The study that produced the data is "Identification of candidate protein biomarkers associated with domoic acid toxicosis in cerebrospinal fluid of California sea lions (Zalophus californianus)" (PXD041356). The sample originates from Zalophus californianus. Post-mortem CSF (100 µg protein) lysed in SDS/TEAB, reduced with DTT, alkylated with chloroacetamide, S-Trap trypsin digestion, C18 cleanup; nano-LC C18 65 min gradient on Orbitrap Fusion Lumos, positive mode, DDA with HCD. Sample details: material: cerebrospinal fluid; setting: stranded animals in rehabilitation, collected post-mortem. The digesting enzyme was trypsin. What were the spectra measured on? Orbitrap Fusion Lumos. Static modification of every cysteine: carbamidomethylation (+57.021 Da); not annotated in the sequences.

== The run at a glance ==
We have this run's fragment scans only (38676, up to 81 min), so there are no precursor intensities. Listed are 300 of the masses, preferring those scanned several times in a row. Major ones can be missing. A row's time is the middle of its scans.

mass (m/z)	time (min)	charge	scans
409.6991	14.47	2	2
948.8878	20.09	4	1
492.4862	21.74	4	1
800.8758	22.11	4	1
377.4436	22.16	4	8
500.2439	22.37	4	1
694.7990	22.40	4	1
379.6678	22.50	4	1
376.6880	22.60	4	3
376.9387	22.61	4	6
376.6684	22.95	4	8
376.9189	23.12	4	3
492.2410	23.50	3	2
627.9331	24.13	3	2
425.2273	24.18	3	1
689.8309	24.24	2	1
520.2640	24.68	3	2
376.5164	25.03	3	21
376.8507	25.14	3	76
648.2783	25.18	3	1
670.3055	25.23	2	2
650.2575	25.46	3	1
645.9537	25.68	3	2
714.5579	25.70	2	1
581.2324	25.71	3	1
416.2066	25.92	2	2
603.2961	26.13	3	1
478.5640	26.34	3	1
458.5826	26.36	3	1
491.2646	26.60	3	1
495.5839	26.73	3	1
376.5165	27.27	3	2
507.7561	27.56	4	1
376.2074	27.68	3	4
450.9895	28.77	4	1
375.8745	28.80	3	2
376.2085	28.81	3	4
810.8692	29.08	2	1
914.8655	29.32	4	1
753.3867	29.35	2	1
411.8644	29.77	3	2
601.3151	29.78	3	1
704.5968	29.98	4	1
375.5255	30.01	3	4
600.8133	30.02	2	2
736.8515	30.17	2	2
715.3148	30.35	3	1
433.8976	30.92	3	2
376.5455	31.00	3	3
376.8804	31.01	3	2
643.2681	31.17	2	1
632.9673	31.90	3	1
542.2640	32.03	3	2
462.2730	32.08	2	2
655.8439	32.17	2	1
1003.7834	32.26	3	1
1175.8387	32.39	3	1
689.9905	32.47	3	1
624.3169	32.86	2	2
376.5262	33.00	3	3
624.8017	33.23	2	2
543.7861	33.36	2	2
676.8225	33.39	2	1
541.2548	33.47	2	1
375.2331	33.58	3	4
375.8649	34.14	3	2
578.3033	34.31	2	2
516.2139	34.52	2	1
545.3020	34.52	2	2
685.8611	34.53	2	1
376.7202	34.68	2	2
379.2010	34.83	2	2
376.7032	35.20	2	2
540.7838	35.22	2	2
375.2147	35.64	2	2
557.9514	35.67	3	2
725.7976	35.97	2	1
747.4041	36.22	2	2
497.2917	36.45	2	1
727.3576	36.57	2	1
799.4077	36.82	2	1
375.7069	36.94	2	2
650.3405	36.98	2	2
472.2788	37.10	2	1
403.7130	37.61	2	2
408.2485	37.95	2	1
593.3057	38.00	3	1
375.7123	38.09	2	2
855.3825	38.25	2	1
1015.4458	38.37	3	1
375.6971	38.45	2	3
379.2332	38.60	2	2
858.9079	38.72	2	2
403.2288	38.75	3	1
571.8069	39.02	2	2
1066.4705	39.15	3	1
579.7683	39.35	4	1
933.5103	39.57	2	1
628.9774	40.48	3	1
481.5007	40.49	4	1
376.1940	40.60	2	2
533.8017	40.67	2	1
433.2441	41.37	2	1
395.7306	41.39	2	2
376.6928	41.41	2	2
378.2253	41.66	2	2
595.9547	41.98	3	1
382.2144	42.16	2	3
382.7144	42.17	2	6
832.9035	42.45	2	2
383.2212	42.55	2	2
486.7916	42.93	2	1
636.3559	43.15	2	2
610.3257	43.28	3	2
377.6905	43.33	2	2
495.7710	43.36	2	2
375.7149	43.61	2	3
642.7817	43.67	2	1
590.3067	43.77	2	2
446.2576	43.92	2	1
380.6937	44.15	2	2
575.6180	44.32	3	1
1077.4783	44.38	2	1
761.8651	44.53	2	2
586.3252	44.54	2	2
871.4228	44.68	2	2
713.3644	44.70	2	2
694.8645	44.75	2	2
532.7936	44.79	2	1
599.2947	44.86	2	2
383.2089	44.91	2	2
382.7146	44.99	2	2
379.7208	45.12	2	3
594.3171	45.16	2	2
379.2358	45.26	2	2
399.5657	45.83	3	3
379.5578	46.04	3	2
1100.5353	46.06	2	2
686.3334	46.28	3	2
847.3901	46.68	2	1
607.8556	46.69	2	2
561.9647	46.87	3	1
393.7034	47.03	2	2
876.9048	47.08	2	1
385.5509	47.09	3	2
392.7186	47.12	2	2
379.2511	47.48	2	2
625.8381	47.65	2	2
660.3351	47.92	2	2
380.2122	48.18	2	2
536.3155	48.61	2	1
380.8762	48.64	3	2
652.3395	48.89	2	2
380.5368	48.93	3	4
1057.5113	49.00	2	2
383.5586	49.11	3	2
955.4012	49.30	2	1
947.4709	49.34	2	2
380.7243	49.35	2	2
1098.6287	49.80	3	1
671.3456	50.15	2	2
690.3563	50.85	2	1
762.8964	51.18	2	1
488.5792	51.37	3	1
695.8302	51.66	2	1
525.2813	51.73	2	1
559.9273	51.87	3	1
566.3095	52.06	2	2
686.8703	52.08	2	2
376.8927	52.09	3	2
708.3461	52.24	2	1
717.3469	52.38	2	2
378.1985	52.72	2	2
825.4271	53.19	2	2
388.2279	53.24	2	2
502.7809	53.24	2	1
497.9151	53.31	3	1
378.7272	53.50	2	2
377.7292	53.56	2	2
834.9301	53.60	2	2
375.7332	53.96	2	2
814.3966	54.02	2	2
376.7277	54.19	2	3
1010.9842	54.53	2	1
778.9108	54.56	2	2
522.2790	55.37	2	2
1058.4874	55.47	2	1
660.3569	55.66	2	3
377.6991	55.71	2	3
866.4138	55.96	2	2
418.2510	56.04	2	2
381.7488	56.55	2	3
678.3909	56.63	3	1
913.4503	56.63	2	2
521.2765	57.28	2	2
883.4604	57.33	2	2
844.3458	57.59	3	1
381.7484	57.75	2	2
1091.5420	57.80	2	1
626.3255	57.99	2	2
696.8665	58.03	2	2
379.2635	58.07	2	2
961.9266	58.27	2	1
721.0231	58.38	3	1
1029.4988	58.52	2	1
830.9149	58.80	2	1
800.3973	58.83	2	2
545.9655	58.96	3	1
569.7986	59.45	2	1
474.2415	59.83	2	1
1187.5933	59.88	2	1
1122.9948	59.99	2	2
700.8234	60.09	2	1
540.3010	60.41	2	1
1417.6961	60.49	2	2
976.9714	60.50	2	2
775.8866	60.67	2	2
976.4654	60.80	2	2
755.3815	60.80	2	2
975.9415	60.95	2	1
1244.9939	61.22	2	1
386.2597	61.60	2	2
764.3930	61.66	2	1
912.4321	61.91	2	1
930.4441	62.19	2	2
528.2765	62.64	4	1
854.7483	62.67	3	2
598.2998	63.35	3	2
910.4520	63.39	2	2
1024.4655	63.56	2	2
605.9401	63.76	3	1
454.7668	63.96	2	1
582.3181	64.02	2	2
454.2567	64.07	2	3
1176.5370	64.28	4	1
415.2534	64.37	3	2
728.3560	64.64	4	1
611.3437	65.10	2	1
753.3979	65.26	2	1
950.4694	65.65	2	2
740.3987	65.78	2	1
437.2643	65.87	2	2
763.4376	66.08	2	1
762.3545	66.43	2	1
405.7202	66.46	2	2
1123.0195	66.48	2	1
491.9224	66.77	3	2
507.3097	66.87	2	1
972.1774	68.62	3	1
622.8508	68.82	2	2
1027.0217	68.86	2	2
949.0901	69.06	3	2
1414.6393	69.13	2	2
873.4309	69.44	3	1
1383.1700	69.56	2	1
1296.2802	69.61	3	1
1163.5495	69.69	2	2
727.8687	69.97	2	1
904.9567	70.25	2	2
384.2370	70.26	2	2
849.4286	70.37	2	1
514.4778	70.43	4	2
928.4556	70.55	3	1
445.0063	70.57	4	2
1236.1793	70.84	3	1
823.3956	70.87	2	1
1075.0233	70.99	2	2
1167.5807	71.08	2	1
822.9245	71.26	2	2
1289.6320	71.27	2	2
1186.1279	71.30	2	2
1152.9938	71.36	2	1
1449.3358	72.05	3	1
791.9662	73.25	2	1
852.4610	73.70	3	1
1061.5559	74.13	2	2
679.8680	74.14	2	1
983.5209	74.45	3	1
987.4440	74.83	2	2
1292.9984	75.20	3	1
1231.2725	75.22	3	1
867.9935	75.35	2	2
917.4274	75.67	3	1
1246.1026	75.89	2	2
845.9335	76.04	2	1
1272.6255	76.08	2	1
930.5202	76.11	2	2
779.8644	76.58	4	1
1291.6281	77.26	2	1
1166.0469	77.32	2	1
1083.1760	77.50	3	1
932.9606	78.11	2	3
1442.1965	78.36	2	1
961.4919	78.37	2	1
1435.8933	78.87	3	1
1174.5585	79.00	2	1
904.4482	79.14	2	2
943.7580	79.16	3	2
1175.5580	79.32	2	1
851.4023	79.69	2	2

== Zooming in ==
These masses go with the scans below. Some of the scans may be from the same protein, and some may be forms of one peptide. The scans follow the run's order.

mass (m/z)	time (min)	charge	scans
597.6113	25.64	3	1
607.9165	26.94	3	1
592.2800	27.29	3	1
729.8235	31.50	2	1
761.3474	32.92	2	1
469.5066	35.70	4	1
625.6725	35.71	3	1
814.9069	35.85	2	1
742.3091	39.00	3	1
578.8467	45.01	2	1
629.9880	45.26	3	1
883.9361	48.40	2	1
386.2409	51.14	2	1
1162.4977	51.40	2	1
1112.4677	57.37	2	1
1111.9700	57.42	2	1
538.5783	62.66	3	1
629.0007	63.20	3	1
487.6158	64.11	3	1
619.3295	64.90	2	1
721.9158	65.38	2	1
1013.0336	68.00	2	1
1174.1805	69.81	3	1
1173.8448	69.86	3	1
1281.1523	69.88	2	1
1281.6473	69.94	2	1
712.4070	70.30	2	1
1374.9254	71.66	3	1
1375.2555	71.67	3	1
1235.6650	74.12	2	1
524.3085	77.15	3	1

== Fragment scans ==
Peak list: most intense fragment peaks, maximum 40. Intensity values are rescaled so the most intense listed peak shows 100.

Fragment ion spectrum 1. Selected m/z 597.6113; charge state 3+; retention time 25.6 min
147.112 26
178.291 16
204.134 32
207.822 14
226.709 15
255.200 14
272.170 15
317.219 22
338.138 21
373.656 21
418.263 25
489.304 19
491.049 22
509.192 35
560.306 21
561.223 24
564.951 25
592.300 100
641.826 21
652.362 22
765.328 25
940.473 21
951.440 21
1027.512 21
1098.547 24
Explained peaks:
147.112,y1
204.134,y2
317.219,y3
418.263,y4
489.304,y5
652.362,y6
940.473,y9
1027.512,y10
1098.547,y11
641.826,y13++
509.192,b4
338.138,b6-H2O++
373.656,b7-H2O++
561.223,b11-H2O++
Assignment: M[+15.9949]HSHPSASSNSYATLGK
Est. probability: 0.99
Other contenders: none

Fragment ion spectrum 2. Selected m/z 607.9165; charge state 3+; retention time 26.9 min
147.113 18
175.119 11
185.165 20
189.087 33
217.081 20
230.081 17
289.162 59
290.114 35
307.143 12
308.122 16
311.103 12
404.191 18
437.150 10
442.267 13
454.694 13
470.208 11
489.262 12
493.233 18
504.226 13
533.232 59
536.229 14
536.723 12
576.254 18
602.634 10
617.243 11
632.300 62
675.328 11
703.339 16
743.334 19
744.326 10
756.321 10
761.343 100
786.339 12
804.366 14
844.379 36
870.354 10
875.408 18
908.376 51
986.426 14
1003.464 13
Explained peaks: nothing assigned
Assignment: no reliable match
A peptide near this m/z would explain some peaks: GSYM[+15.9949]EVEDNR (2+, m/z 608.25): y1 175.119, y2 289.162, b3 308.122, y3 404.191, y4 533.232, y5 632.300, y6 761.343, y7 908.376

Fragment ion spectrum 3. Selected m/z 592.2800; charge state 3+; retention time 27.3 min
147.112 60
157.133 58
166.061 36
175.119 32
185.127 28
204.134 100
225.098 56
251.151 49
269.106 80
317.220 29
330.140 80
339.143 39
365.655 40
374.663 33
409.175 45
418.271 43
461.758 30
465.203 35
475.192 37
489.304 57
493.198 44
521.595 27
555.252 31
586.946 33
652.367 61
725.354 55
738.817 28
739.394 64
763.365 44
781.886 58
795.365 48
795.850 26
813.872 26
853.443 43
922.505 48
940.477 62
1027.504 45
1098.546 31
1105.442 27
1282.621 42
Compared with scan 1, the neutral mass is about 15.99 Da lighter. Shared peaks include that scan's y2, y3, y4, y5, y6, y9, y10 and y11. Moved by the same mass: scan 1's b4 to 493.198.
Explained peaks:
147.112,y1
204.134,y2
317.220,y3
418.271,y4
489.304,y5
652.367,y6
739.394,y7
853.443,y8
940.477,y9
1027.504,y10
1098.546,y11
1282.621,y13
269.106,b2
493.198,b4
339.143,b6++
374.663,b7++
813.872,y16-NH3++
475.192,b4-H2O
330.140,b6-H2O++
365.655,b7-H2O++
409.175,b8-H2O++
1105.442,b11-H2O
465.203,a4
225.098,internal HS
Assignment: MHSHPSASSNSYATLGK
Est. probability: 0.99
Other contenders: none

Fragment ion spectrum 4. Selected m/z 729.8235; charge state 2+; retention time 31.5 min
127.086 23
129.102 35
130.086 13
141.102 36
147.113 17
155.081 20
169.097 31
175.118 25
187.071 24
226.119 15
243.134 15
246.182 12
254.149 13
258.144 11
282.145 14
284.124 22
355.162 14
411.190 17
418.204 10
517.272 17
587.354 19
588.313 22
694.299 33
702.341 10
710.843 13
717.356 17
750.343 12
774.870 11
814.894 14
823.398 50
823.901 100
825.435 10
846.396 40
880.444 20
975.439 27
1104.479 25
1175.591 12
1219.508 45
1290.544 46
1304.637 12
Explained peaks:
175.118,y1
418.204,y3
517.272,y4
588.313,y5
717.356,y6
846.396,y7
975.439,y8
1104.479,y9
1219.508,y10
1290.544,y11
694.299,y12++
169.097,b2
355.162,b4
141.102,a2
187.071,internal AD
284.124,internal PAD
Assignment: APADEEEEAVQDR
Est. probability: 0.99
Other contenders: none

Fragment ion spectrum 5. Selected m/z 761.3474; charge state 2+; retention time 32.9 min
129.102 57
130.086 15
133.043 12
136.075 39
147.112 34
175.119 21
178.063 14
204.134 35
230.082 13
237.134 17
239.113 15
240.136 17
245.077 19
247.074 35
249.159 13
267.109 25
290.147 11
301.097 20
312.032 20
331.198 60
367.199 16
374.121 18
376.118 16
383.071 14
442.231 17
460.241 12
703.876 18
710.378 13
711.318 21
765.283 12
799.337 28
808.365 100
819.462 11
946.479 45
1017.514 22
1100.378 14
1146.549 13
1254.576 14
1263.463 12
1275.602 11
Explained peaks:
147.112,y1
331.198,y3
460.241,y4
946.479,y9
1017.514,y10
1146.549,y11
1275.602,y12
247.074,b2
376.118,b3
129.102,y1-H2O
130.086,y1-NH3
442.231,y4-H2O
Assignment: MDEEAGQTSIEPSK
Est. probability: 0.90
Other contenders: none

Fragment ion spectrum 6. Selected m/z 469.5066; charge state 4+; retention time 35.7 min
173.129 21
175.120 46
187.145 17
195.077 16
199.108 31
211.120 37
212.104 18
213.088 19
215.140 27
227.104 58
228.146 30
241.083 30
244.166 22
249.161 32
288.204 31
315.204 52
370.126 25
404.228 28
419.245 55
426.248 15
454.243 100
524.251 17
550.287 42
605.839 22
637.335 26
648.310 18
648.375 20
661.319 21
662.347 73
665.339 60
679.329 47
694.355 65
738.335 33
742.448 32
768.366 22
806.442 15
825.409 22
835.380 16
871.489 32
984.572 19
Explained peaks:
315.204,y3
742.448,y7
871.489,y8
984.572,y9
605.839,y11++
404.228,y11+++
228.146,b2
454.243,b4
665.339,b6
211.120,b2-NH3
648.310,b6-NH3
426.248,a4
Assignment: ARPEPNPEIEGELKPAK
Est. probability: 0.90
Other contenders: none

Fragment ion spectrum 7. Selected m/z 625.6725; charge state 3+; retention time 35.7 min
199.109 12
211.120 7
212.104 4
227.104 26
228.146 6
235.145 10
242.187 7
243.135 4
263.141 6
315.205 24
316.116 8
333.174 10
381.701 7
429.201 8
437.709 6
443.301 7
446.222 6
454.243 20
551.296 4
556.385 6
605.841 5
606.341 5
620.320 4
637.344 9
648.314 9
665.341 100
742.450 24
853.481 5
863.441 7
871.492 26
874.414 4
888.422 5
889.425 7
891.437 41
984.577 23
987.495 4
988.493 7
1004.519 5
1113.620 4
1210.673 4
The same neutral mass as scan 6, in a different charge state and at about the same time. The peaks in common include that scan's b2, b4, b6, y3, y7, y8, y9 and y11++.
Explained peaks:
315.205,y3
443.301,y4
556.385,y5
742.450,y7
871.492,y8
984.577,y9
1113.620,y10
1210.673,y11
605.841,y11++
228.146,b2
454.243,b4
551.296,b5
665.341,b6
333.174,b6++
381.701,b7++
891.437,b8
446.222,b8++
1004.519,b9
853.481,y8-H2O
211.120,b2-NH3
648.314,b6-NH3
874.414,b8-NH3
437.709,b8-NH3++
987.495,b9-NH3
637.344,a6
863.441,a8
199.109,internal PE-CO
212.104,internal PN
227.104,internal PE
242.187,internal LK
243.135,internal EI
316.116,internal EGE
429.201,internal EIEG
606.341,y11++ isotope
Assignment: ARPEPNPEIEGELKPAK
Est. probability: 0.99
Other contenders: none

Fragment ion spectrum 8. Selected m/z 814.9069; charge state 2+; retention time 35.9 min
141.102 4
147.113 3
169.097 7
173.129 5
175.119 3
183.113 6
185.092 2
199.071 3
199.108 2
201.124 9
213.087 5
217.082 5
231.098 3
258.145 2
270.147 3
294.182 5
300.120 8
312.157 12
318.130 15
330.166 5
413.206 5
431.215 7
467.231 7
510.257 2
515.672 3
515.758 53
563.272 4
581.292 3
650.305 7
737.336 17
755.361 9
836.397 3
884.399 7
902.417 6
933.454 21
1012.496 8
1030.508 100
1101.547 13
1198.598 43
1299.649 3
Explained peaks:
147.113,y1
563.272,y5
650.305,y6
737.336,y7
836.397,y8
933.454,y9
467.231,y9++
1030.508,y10
515.758,y10++
1101.547,y11
1198.598,y12
1299.649,y13
201.124,b2
330.166,b3
431.215,b4
258.145,y2-H2O
1012.496,y10-H2O
183.113,b2-H2O
312.157,b3-H2O
413.206,b4-H2O
510.257,b5-H2O
581.292,b6-H2O
173.129,a2
141.102,internal PA-CO
169.097,internal PA
199.071,internal SE-H2O
199.108,internal TP
213.087,internal ET-H2O
217.082,internal SE
231.098,internal ET
270.147,internal TPA
294.182,internal PPV
300.120,internal SET-H2O
318.130,internal SET
Assignment: ISETPAPPVSSTGEEK
Est. probability: 0.99
Other contenders: none

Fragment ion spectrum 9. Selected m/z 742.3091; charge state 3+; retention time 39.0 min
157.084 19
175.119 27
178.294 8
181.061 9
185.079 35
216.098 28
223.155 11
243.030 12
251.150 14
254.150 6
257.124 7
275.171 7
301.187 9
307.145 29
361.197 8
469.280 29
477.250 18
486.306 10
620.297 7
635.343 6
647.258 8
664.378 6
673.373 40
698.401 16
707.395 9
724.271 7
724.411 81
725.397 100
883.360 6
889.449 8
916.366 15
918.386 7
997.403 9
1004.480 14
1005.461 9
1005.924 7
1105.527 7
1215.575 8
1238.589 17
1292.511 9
Explained peaks: nothing assigned
Assignment: no confident match

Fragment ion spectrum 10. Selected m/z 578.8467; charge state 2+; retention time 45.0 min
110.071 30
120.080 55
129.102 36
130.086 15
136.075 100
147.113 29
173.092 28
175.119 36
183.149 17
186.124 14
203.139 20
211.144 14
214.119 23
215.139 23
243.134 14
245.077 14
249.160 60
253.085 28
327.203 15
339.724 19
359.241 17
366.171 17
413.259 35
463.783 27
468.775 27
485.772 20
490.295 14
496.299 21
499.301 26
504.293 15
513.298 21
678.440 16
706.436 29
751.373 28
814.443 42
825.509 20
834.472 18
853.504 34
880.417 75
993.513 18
Explained peaks:
203.139,y2
496.299,b4
706.436,b6
853.504,b7
513.298,b9++
468.775,b8-H2O++
504.293,b9-H2O++
678.440,a6
825.509,a7
120.080,imm(F)
Assignment: RPNKPLFTAL
Est. probability: 0.99
Other contenders: none

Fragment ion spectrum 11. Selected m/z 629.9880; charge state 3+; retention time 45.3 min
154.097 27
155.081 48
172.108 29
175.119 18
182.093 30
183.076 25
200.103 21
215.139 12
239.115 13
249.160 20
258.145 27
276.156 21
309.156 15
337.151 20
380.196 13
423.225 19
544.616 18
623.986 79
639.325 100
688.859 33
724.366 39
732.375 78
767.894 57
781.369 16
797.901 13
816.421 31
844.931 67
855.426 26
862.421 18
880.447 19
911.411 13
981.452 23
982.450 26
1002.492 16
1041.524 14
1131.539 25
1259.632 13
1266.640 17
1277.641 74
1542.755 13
Explained peaks:
276.156,y2
423.225,y3
911.411,y7
1277.641,y10
639.325,y10++
688.859,y11++
732.375,y12++
767.894,y13++
816.421,y14++
544.616,y14+++
844.931,y15++
880.447,y16++
200.103,b2
258.145,y2-H2O
1259.632,y10-H2O
182.093,b2-H2O
183.076,b2-NH3
239.115,b3-H2O
337.151,b4-NH3
724.366,b14-H2O++
797.901,b15-H2O++
862.421,b16-H2O++
172.108,a2
623.986,precursor-H2O+++
155.081,internal GP
Assignment: QAGPASVPLRTEEEFEK
Est. probability: 0.99
Other contenders: none

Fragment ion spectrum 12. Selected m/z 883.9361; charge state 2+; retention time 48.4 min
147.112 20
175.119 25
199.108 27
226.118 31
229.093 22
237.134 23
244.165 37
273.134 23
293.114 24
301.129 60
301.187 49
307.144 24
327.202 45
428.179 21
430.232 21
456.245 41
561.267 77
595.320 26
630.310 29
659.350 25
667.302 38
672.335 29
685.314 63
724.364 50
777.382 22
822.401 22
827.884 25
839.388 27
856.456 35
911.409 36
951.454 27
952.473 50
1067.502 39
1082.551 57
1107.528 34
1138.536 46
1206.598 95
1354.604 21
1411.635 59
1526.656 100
Explained peaks:
561.267,y4
856.456,y7
1082.551,y9
428.179,b5
685.314,b7
911.409,b9
1107.528,b11
1206.598,b12
672.335,b13++
667.302,b7-H2O
327.202,internal PTK
456.245,internal PTKE
659.350,internal PEPVVH
Assignment: GGDPTKEPEPVVHYEI
Est. probability: 0.90
Other contenders: none

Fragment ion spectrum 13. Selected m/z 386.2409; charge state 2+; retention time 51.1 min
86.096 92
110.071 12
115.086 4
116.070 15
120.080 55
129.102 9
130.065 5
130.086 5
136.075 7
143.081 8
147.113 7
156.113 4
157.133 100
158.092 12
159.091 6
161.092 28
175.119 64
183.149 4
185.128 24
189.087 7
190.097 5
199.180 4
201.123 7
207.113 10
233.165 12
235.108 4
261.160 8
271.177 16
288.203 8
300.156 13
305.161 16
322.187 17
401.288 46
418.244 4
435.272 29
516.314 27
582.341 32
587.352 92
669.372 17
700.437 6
Explained peaks:
175.119,y1
288.203,y2
401.288,y3
516.314,y4
587.352,y5
700.437,y6
185.128,b2
158.092,y1-NH3
271.177,y2-NH3
157.133,a2
300.156,internal LAD
86.096,imm(L/I)
Assignment: ALADILR
Est. probability: 0.99
Other contenders: none

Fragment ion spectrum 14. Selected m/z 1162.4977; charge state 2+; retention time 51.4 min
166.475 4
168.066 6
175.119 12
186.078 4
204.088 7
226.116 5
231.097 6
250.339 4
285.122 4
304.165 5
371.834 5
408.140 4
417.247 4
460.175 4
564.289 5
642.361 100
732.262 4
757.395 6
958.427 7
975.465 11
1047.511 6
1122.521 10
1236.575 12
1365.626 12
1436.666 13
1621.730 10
Explained peaks:
175.119,y1
304.165,y2
417.247,y3
642.361,y5
757.395,y6
975.465,y8
1122.521,y9
1236.575,y10
1365.626,y11
1436.666,y12
1621.730,y14
231.097,b2
460.175,b4
958.427,y8-NH3
Assignment: TENDENGQAENFSMDPQLER
Est. probability: 0.99
Other contenders: none

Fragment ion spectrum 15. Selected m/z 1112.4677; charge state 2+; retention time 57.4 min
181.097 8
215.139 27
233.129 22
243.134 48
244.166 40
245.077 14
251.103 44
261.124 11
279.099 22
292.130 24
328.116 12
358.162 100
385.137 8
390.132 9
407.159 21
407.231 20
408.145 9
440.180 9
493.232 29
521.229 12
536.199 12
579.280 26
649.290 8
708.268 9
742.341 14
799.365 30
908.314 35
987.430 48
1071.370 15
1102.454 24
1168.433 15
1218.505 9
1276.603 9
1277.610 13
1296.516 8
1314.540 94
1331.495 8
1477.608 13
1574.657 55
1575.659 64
Explained peaks:
244.166,y2
407.231,y3
579.280,y5
742.341,y6
799.365,y7
987.430,y9
1102.454,y10
1314.540,y12
1477.608,y13
1574.657,y14
243.134,b2
358.162,b3
521.229,b4
649.290,b5
1296.516,y12-H2O
1218.505,b10-H2O
215.139,a2
493.232,a4
233.129,internal PY-CO
245.077,internal ED
251.103,internal DY-CO
261.124,internal PY
279.099,internal DY
292.130,internal YQ
328.116,internal PDD
385.137,internal PDDG
390.132,internal EDY-H2O
407.159,internal DYQ
408.145,internal EDY
536.199,internal EDYQ
1575.659,y14 isotope
Assignment: IEDYQPYPDDGMGYGDYPK isolated at M+1
Est. probability: 0.99
Other contenders: none

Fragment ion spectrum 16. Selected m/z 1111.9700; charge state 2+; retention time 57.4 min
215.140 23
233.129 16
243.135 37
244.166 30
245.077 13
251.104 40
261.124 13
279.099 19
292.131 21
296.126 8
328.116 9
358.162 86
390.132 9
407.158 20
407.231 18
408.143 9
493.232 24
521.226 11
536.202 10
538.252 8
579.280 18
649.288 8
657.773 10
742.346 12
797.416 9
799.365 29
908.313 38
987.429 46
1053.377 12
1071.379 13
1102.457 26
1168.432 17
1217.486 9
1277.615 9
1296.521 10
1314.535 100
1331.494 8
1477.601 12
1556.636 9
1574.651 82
Explained peaks:
244.166,y2
407.231,y3
579.280,y5
742.346,y6
799.365,y7
987.429,y9
1102.457,y10
1217.486,y11
1314.535,y12
657.773,y12++
1477.601,y13
1574.651,y14
243.135,b2
358.162,b3
521.226,b4
649.288,b5
1296.521,y12-H2O
1556.636,y14-H2O
215.140,a2
493.232,a4
233.129,internal PY-CO
245.077,internal ED
251.104,internal DY-CO
261.124,internal PY
279.099,internal DY
292.131,internal YQ
328.116,internal PDD
390.132,internal EDY-H2O
407.158,internal DYQ
408.143,internal EDY
536.202,internal EDYQ
Assignment: IEDYQPYPDDGMGYGDYPK
Est. probability: 0.99
Other contenders: none

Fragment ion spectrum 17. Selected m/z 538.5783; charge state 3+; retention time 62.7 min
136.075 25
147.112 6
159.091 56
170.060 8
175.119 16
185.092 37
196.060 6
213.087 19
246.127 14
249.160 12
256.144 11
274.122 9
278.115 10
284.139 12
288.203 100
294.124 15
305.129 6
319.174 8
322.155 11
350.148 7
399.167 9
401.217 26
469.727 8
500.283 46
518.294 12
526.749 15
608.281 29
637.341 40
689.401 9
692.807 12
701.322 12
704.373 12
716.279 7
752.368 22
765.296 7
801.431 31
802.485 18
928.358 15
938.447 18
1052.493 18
Explained peaks:
175.119,y1
288.203,y2
500.283,y4
637.341,y5
319.174,y5++
752.368,y6
938.447,y7
469.727,y7++
1052.493,y8
526.749,y8++
608.281,y9++
701.322,y10++
213.087,b2
399.167,b3
692.807,y10-NH3++
185.092,a2
256.144,internal PW-CO
278.115,internal YN
284.139,internal PW
322.155,internal WY-CO
350.148,internal WY
136.075,imm(Y)
159.091,imm(W)
Assignment: DPWYNWDHPDLR
Est. probability: 0.99
Other contenders: none

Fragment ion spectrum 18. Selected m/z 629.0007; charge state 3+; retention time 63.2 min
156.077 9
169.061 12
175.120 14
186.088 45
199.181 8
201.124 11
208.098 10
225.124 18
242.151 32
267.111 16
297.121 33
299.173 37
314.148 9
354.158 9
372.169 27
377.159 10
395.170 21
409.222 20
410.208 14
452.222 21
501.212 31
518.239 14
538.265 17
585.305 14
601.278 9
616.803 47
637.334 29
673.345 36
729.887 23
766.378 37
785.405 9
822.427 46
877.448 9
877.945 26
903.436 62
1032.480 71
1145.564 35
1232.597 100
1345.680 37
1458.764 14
Explained peaks:
175.120,y1
409.222,y3
538.265,y4
637.334,y5
766.378,y6
903.436,y7
452.222,y7++
1032.480,y8
1145.564,y9
1232.597,y10
616.803,y10++
1345.680,y11
673.345,y11++
1458.764,y12
729.887,y12++
822.427,y14++
242.151,b2
299.173,b3
785.405,y13-NH3++
877.448,y15-H2O++
877.945,y15-NH3++
225.124,b2-NH3
410.208,b4-NH3
186.088,internal QG
201.124,internal LS
267.111,internal EH
314.148,internal QGQ
Assignment: IQGQLLSIEHEVEAYR
Est. probability: 0.99
Other contenders: none

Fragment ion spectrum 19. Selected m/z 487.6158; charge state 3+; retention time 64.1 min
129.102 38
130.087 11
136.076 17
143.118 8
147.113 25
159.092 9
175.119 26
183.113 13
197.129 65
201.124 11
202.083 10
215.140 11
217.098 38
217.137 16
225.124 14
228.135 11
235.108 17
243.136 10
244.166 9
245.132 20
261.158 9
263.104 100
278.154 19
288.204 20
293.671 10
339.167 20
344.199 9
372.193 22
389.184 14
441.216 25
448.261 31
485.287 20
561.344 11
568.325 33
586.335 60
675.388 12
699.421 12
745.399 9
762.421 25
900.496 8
Explained peaks:
147.113,y1
278.154,y2
448.261,y4
561.344,y5
675.388,y6
762.421,y7
485.287,b4
586.335,b5
293.671,b5++
699.421,b6
900.496,b8
129.102,y1-H2O
130.087,y1-NH3
745.399,y7-NH3
568.325,b5-H2O
159.092,imm(W)
Assignment: KGWLTISNIGIMK
Est. probability: 0.99
Other contenders: none

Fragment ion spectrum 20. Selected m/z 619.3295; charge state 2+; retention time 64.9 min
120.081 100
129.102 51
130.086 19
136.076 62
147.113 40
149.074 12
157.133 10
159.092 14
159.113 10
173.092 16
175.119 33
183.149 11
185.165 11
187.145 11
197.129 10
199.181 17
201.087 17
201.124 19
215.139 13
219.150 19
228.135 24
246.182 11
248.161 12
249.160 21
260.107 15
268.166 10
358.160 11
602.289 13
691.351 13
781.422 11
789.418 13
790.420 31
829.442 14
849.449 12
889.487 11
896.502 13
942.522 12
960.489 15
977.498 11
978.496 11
Explained peaks:
175.119,y1
228.135,b2
790.420,b7
Assignment: QVPSLQHLCR
Est. probability: 0.30
Other contenders: SLM[+15.9949]VVGIDVCK isolated at M+1 (prob. 0.10); something else (prob. 0.60)

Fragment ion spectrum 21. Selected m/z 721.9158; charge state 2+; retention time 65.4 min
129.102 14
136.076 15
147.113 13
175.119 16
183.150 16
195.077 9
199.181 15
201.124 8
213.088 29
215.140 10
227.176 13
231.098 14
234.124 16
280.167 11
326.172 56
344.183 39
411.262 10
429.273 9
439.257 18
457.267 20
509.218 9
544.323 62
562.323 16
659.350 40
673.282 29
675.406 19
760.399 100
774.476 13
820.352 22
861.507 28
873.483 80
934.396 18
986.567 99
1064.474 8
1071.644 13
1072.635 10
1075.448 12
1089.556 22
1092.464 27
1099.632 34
Explained peaks:
147.113,y1
873.483,y7
986.567,y8
215.140,b2
344.183,b3
457.267,b4
129.102,y1-H2O
326.172,b3-H2O
439.257,b4-H2O
429.273,a4
Assignment: ITELLNDVERLK
Est. probability: 0.90
Other contenders: none
Further peaks fit a co-eluting peptide: REEEEFNTGPLSVLTQSVK (3+, m/z 721.70): y5 562.323, b5 673.282, y6 675.406, y7 774.476, b6 820.352, y8 861.507, b7 934.396, y10 1071.644, b9 1092.464

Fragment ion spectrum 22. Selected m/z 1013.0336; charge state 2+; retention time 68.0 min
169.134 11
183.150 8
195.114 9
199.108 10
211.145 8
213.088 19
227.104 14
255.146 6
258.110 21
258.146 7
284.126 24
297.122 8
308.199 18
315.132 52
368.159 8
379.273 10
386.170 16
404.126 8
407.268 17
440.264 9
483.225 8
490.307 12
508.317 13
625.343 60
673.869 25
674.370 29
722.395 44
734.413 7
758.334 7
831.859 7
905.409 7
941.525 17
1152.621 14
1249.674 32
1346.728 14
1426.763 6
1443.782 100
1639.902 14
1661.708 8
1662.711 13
Explained peaks:
440.264,y4
674.370,y6
941.525,y9
1152.621,y11
1249.674,y12
625.343,y12++
1346.728,y13
673.869,y13++
1443.782,y14
722.395,y14++
1639.902,y16
258.110,b3
315.132,b4
386.170,b5
483.225,b6
255.146,y2-NH3
1426.763,y14-NH3
297.122,b4-H2O
368.159,b5-H2O
195.114,internal PP
258.146,internal AVS
Assignment: [+42.0106]-SAGGAPVPPPPNPAVSFPAPR
Est. probability: 0.99
Other contenders: none

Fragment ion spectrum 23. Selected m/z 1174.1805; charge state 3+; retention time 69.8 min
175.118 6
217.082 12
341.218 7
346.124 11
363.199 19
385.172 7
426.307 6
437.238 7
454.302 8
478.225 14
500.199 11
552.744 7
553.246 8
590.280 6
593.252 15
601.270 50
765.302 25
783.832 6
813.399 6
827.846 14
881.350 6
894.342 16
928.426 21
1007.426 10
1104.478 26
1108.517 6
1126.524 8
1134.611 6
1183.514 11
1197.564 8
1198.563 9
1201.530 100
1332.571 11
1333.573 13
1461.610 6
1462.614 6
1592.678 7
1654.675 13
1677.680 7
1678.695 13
Explained peaks:
175.118,y1
363.199,y3
478.225,y4
593.252,y5
765.302,y7
894.342,y8
1007.426,y9
1104.478,y10
552.744,y10++
1201.530,y11
601.270,y11++
1332.571,y12
1461.610,y13
1677.680,y15
341.218,b4
454.302,b5
813.399,b8
928.426,b9
1126.524,b11
1197.564,b12
1183.514,y11-H2O
1108.517,b11-H2O
426.307,a5
217.082,internal SE
346.124,internal SEE
385.172,internal DPTA
437.238,internal PPLE
500.199,internal PTADD
553.246,y10++ isotope
1198.563,b12 isotope
1333.573,y12 isotope
1462.614,y13 isotope
1678.695,y15 isotope
Assignment: LGLGIDEDDPTADDSSAAVSEEMPPLEGDDDTSR isolated at M+1
Est. probability: 0.99
Other contenders: none

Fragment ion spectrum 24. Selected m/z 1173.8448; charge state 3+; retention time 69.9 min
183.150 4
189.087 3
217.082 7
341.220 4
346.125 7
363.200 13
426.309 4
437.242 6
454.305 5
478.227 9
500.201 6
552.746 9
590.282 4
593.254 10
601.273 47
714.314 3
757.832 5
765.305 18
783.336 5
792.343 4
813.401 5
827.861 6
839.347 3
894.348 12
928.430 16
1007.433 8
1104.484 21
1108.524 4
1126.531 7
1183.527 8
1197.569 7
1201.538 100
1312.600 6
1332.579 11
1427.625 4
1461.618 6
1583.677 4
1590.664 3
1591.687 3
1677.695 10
Explained peaks:
363.200,y3
478.227,y4
593.254,y5
765.305,y7
894.348,y8
1007.433,y9
1104.484,y10
552.746,y10++
1201.538,y11
601.273,y11++
1332.579,y12
1461.618,y13
1590.664,y14
1677.695,y15
839.347,y15++
341.220,b4
454.305,b5
813.401,b8
928.430,b9
1126.531,b11
1197.569,b12
1312.600,b13
1427.625,b14
1183.527,y11-H2O
1108.524,b11-H2O
1583.677,b16-H2O
426.309,a5
189.087,internal TS
217.082,internal SE
346.125,internal SEE
437.242,internal PPLE
500.201,internal PTADD
Assignment: LGLGIDEDDPTADDSSAAVSEEMPPLEGDDDTSR
Est. probability: 0.99
Other contenders: none

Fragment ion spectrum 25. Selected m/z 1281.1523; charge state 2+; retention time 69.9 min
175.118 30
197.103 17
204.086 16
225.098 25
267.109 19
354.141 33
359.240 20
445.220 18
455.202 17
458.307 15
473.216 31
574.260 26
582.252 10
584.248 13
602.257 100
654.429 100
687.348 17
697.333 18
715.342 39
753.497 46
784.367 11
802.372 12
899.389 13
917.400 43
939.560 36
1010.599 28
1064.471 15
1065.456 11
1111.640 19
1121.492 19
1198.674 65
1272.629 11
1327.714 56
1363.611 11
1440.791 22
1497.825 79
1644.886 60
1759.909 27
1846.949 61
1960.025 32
Explained peaks:
175.118,y1
359.240,y3
458.307,y4
654.429,y6
753.497,y7
939.560,y9
1010.599,y10
1111.640,y11
1198.674,y12
1327.714,y13
1440.791,y14
1497.825,y15
1644.886,y16
1759.909,y17
1846.949,y18
1960.025,y19
473.216,b4
602.257,b5
715.342,b6
802.372,b7
917.400,b8
1064.471,b9
1121.492,b10
1363.611,b12
455.202,b4-H2O
584.248,b5-H2O
697.333,b6-H2O
784.367,b7-H2O
899.389,b8-H2O
445.220,a4
574.260,a5
687.348,a6
1272.629,precursor-NH3++
197.103,internal SH-CO
225.098,internal SH
267.109,internal HE
354.141,internal SHE
Assignment: TFSHELSDFGLESTAGEVPVVAIR
Est. probability: 0.99
Other contenders: none

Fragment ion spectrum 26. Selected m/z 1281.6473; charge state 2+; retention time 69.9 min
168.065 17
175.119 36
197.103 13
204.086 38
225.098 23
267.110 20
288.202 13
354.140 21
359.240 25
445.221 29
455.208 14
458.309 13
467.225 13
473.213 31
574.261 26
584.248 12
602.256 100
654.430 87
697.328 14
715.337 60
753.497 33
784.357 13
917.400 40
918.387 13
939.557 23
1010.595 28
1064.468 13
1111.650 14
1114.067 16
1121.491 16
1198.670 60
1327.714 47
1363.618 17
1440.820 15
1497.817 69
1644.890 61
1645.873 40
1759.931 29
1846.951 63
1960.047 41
Explained peaks:
175.119,y1
288.202,y2
359.240,y3
458.309,y4
654.430,y6
753.497,y7
939.557,y9
1010.595,y10
1111.650,y11
1198.670,y12
1327.714,y13
1440.820,y14
1497.817,y15
1644.890,y16
1759.931,y17
1846.951,y18
1960.047,y19
473.213,b4
602.256,b5
715.337,b6
917.400,b8
1064.468,b9
1121.491,b10
1363.618,b12
455.208,b4-H2O
584.248,b5-H2O
697.328,b6-H2O
784.357,b7-H2O
445.221,a4
574.261,a5
197.103,internal SH-CO
225.098,internal SH
267.110,internal HE
354.140,internal SHE
467.225,internal SHEL
Assignment: TFSHELSDFGLESTAGEVPVVAIR isolated at M+1
Est. probability: 0.99
Other contenders: none

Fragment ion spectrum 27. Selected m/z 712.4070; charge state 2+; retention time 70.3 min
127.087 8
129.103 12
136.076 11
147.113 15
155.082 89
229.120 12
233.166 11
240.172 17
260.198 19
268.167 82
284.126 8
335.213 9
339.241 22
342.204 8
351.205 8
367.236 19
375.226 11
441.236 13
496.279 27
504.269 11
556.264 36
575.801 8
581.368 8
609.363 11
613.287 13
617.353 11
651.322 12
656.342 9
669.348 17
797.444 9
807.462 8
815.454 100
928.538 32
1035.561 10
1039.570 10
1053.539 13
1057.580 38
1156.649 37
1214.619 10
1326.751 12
Explained peaks:
147.113,y1
260.198,y2
375.226,y3
504.269,y4
617.353,y5
815.454,y7
928.538,y8
1057.580,y9
1156.649,y10
1326.751,y12
155.082,b2
268.167,b3
367.236,b4
496.279,b5
609.363,b6
807.462,b8
129.103,y1-H2O
797.444,y7-H2O
1039.570,y9-H2O
127.087,a2
240.172,a3
339.241,a4
581.368,a6
229.120,internal VE
342.204,internal IVE
441.236,internal ELPT
556.264,internal PTLED
669.348,internal PTLEDL
Assignment: PGIVELPTLEDLK
Est. probability: 0.99
Other contenders: none

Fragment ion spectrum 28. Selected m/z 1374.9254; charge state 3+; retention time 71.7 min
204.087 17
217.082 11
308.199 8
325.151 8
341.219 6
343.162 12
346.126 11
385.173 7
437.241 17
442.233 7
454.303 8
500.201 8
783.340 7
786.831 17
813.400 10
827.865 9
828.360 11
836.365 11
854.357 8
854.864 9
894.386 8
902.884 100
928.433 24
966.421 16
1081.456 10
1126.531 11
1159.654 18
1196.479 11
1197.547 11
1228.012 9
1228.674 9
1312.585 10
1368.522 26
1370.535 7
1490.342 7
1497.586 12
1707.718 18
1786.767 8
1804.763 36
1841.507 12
Relative to scan 24, this peptide measures about 603.24 Da heavier. The peaks in common include scan 24's b4, b5, b8, b9, b11 and b13. Moved by the same mass: that scan's y3 to 966.421 (y8 here), y4 to 1081.456 (y9 here), y5 to 1196.479 (y10 here), y7 to 1368.522 (y12 here), y8 to 1497.586 (y13 here).
Explained peaks:
966.421,y8
1081.456,y9
1196.479,y10
1368.522,y12
1497.586,y13
1707.718,y15
854.357,y15++
1804.763,y16
902.884,y16++
341.219,b4
454.303,b5
813.400,b8
928.433,b9
1126.531,b11
1312.585,b13
1786.767,y16-H2O
217.082,internal SE
308.199,internal PPL
346.126,internal SEE
385.173,internal DPTA
437.241,internal PPLE
500.201,internal PTADD
854.864,y15++ isotope
Assignment: LGLGIDEDDPTADDSSAAVSEEMPPLEGDDDTSRMEEVD
Est. probability: 0.90
Other contenders: none

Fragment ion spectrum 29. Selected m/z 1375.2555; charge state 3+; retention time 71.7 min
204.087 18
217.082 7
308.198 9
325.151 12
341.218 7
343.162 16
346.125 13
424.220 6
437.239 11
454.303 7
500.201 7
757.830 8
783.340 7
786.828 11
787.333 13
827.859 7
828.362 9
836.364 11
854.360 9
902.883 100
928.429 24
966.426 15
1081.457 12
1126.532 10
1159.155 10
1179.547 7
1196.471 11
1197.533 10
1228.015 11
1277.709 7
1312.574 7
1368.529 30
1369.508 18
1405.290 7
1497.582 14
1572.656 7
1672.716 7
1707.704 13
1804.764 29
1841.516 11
Explained peaks:
966.426,y8
1081.457,y9
1196.471,y10
1368.529,y12
1497.582,y13
1707.704,y15
854.360,y15++
1804.764,y16
902.883,y16++
341.218,b4
454.303,b5
928.429,b9
1126.532,b11
1312.574,b13
1672.716,b17
1179.547,b12-H2O
217.082,internal SE
308.198,internal PPL
346.125,internal SEE
437.239,internal PPLE
500.201,internal PTADD
Assignment: LGLGIDEDDPTADDSSAAVSEEMPPLEGDDDTSRMEEVD isolated at M+1
Est. probability: 0.90
Other contenders: none

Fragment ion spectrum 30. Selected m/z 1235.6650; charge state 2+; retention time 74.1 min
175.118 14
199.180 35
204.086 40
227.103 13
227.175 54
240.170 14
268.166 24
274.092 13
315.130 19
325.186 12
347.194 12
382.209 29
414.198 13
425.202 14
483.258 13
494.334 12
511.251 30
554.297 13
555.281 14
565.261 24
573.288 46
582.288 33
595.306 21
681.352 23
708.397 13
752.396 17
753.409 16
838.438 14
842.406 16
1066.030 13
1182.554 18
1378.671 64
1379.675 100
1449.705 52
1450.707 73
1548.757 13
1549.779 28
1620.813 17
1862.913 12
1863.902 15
Explained peaks:
425.202,y3
595.306,y5
708.397,y6
1182.554,y10
1378.671,y12
1449.705,y13
1548.757,y14
1862.913,y17
227.175,b2
494.334,b5
199.180,a2
268.166,internal IPG
315.130,internal NEA
382.209,internal PGIN
414.198,internal GINE
511.251,internal PGINE
582.288,internal PGINEA
1379.675,y12 isotope
1450.707,y13 isotope
1863.902,y17 isotope
Assignment: ILIPGINEAVAPVTEDELGLYDK isolated at M+1
Est. probability: 0.85
Other contenders: something else (prob. 0.15)

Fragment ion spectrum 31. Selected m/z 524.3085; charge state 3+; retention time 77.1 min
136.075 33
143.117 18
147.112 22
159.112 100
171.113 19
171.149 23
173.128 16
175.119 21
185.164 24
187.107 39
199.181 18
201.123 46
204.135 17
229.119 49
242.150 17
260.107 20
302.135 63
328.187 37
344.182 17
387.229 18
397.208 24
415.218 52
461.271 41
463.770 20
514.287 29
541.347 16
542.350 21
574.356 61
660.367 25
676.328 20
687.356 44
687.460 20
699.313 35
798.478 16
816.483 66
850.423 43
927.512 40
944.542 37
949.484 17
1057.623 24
Explained peaks:
147.112,y1
461.271,y4
574.356,y5
816.483,y7
944.542,y8
1057.623,y9
187.107,b2
302.135,b3
415.218,b4
514.287,b5
798.478,y7-H2O
927.512,y8-NH3
463.770,y8-H2O++
397.208,b4-H2O
159.112,a2
173.128,internal TV-CO
201.123,internal TV
229.119,internal DL
242.150,internal IQ
328.187,internal VDL
Assignment: SVDLVIQELINTVK
Est. probability: 0.99
Other contenders: none

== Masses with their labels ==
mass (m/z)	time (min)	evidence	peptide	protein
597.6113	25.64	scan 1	M[+15.9949]HSHPSASSNSYATLGK	SHISA6
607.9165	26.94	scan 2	no label	-
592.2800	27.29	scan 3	MHSHPSASSNSYATLGK	SHISA6
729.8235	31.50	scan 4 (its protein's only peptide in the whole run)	APADEEEEAVQDR	FARP1 (rests on one peptide)
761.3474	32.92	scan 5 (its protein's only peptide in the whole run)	MDEEAGQTSIEPSK	ZER1 (rests on one peptide)
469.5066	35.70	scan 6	ARPEPNPEIEGELKPAK	NDUFA8
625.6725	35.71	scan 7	ARPEPNPEIEGELKPAK	NDUFA8
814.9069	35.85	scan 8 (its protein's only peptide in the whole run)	ISETPAPPVSSTGEEK	FAM210B (rests on one peptide)
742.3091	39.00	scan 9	no label	-
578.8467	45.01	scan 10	RPNKPLFTAL	NAXE
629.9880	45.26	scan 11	QAGPASVPLRTEEEFEK	PDIA3
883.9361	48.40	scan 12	GGDPTKEPEPVVHYEI	NDUFB8
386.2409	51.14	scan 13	ALADILR	SHISA6
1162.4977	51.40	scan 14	TENDENGQAENFSMDPQLER	DNM3
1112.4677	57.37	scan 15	IEDYQPYPDDGMGYGDYPK isolated at M+1	NDUFB8
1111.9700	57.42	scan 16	IEDYQPYPDDGMGYGDYPK	NDUFB8
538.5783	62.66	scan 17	DPWYNWDHPDLR	NDUFB8
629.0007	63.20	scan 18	IQGQLLSIEHEVEAYR	DNM3
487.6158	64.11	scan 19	KGWLTISNIGIMK	DNM3
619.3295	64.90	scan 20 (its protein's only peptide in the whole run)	QVPSLQHLCR (only a guess)	WSB1, if the peptide is right (rests on one peptide)
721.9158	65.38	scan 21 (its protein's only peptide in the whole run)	ITELLNDVERLK	UACA (rests on one peptide)
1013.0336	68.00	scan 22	[+42.0106]-SAGGAPVPPPPNPAVSFPAPR	MAL2
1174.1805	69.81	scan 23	LGLGIDEDDPTADDSSAAVSEEMPPLEGDDDTSR isolated at M+1	HSP90AA1
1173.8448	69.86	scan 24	LGLGIDEDDPTADDSSAAVSEEMPPLEGDDDTSR	HSP90AA1
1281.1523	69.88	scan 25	TFSHELSDFGLESTAGEVPVVAIR	PDIA3
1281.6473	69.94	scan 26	TFSHELSDFGLESTAGEVPVVAIR isolated at M+1	PDIA3
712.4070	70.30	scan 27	PGIVELPTLEDLK	NDUFA8
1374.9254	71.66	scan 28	LGLGIDEDDPTADDSSAAVSEEMPPLEGDDDTSRMEEVD	HSP90AA1
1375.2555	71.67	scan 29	LGLGIDEDDPTADDSSAAVSEEMPPLEGDDDTSRMEEVD isolated at M+1	HSP90AA1
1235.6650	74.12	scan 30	ILIPGINEAVAPVTEDELGLYDK isolated at M+1	CNDP2
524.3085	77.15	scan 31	SVDLVIQELINTVK	DNM3

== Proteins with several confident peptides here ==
- Scans 1, 3 and 13: 2 peptides of Protein shisa-6 isoform X1 (SHISA6, A0A6J2FK47). These scans cover residues 216-222 and 497-513 of its 553 residues.
- Scans 6, 7 and 27: 2 peptides of NADH dehydrogenase [ubiquinone] 1 alpha subcomplex subunit 8 (NDUFA8, A0A6J2EMV5). These scans cover residues 2-14 and 146-162 of its 172 residues.
- Scans 11, 25 and 26: 2 peptides of Protein disulfide-isomerase (PDIA3, A0A6J2B535). These scans cover residues 131-147 and 306-329 of its 505 residues.
- Scans 12, 15, 16 and 17: 3 peptides of NADH dehydrogenase [ubiquinone] 1 beta subcomplex subunit 8, mitochondrial (NDUFB8, A0A6J2D7H0). These scans cover residues 59-77, 87-98 and 171-186 of its 186 residues.
- Scans 14, 18, 19 and 31: 4 peptides of Dynamin-3 (DNM3, A0A6J2EQJ0). These scans cover residues 300-315, 427-440, 529-541 and 642-661 of its 877 residues.
- Scans 23, 24, 28 and 29: 2 peptides of Heat shock protein HSP 90-alpha (HSP90AA1, A0A6P9F9S7). These scans cover residues 695-733 of its 733 residues.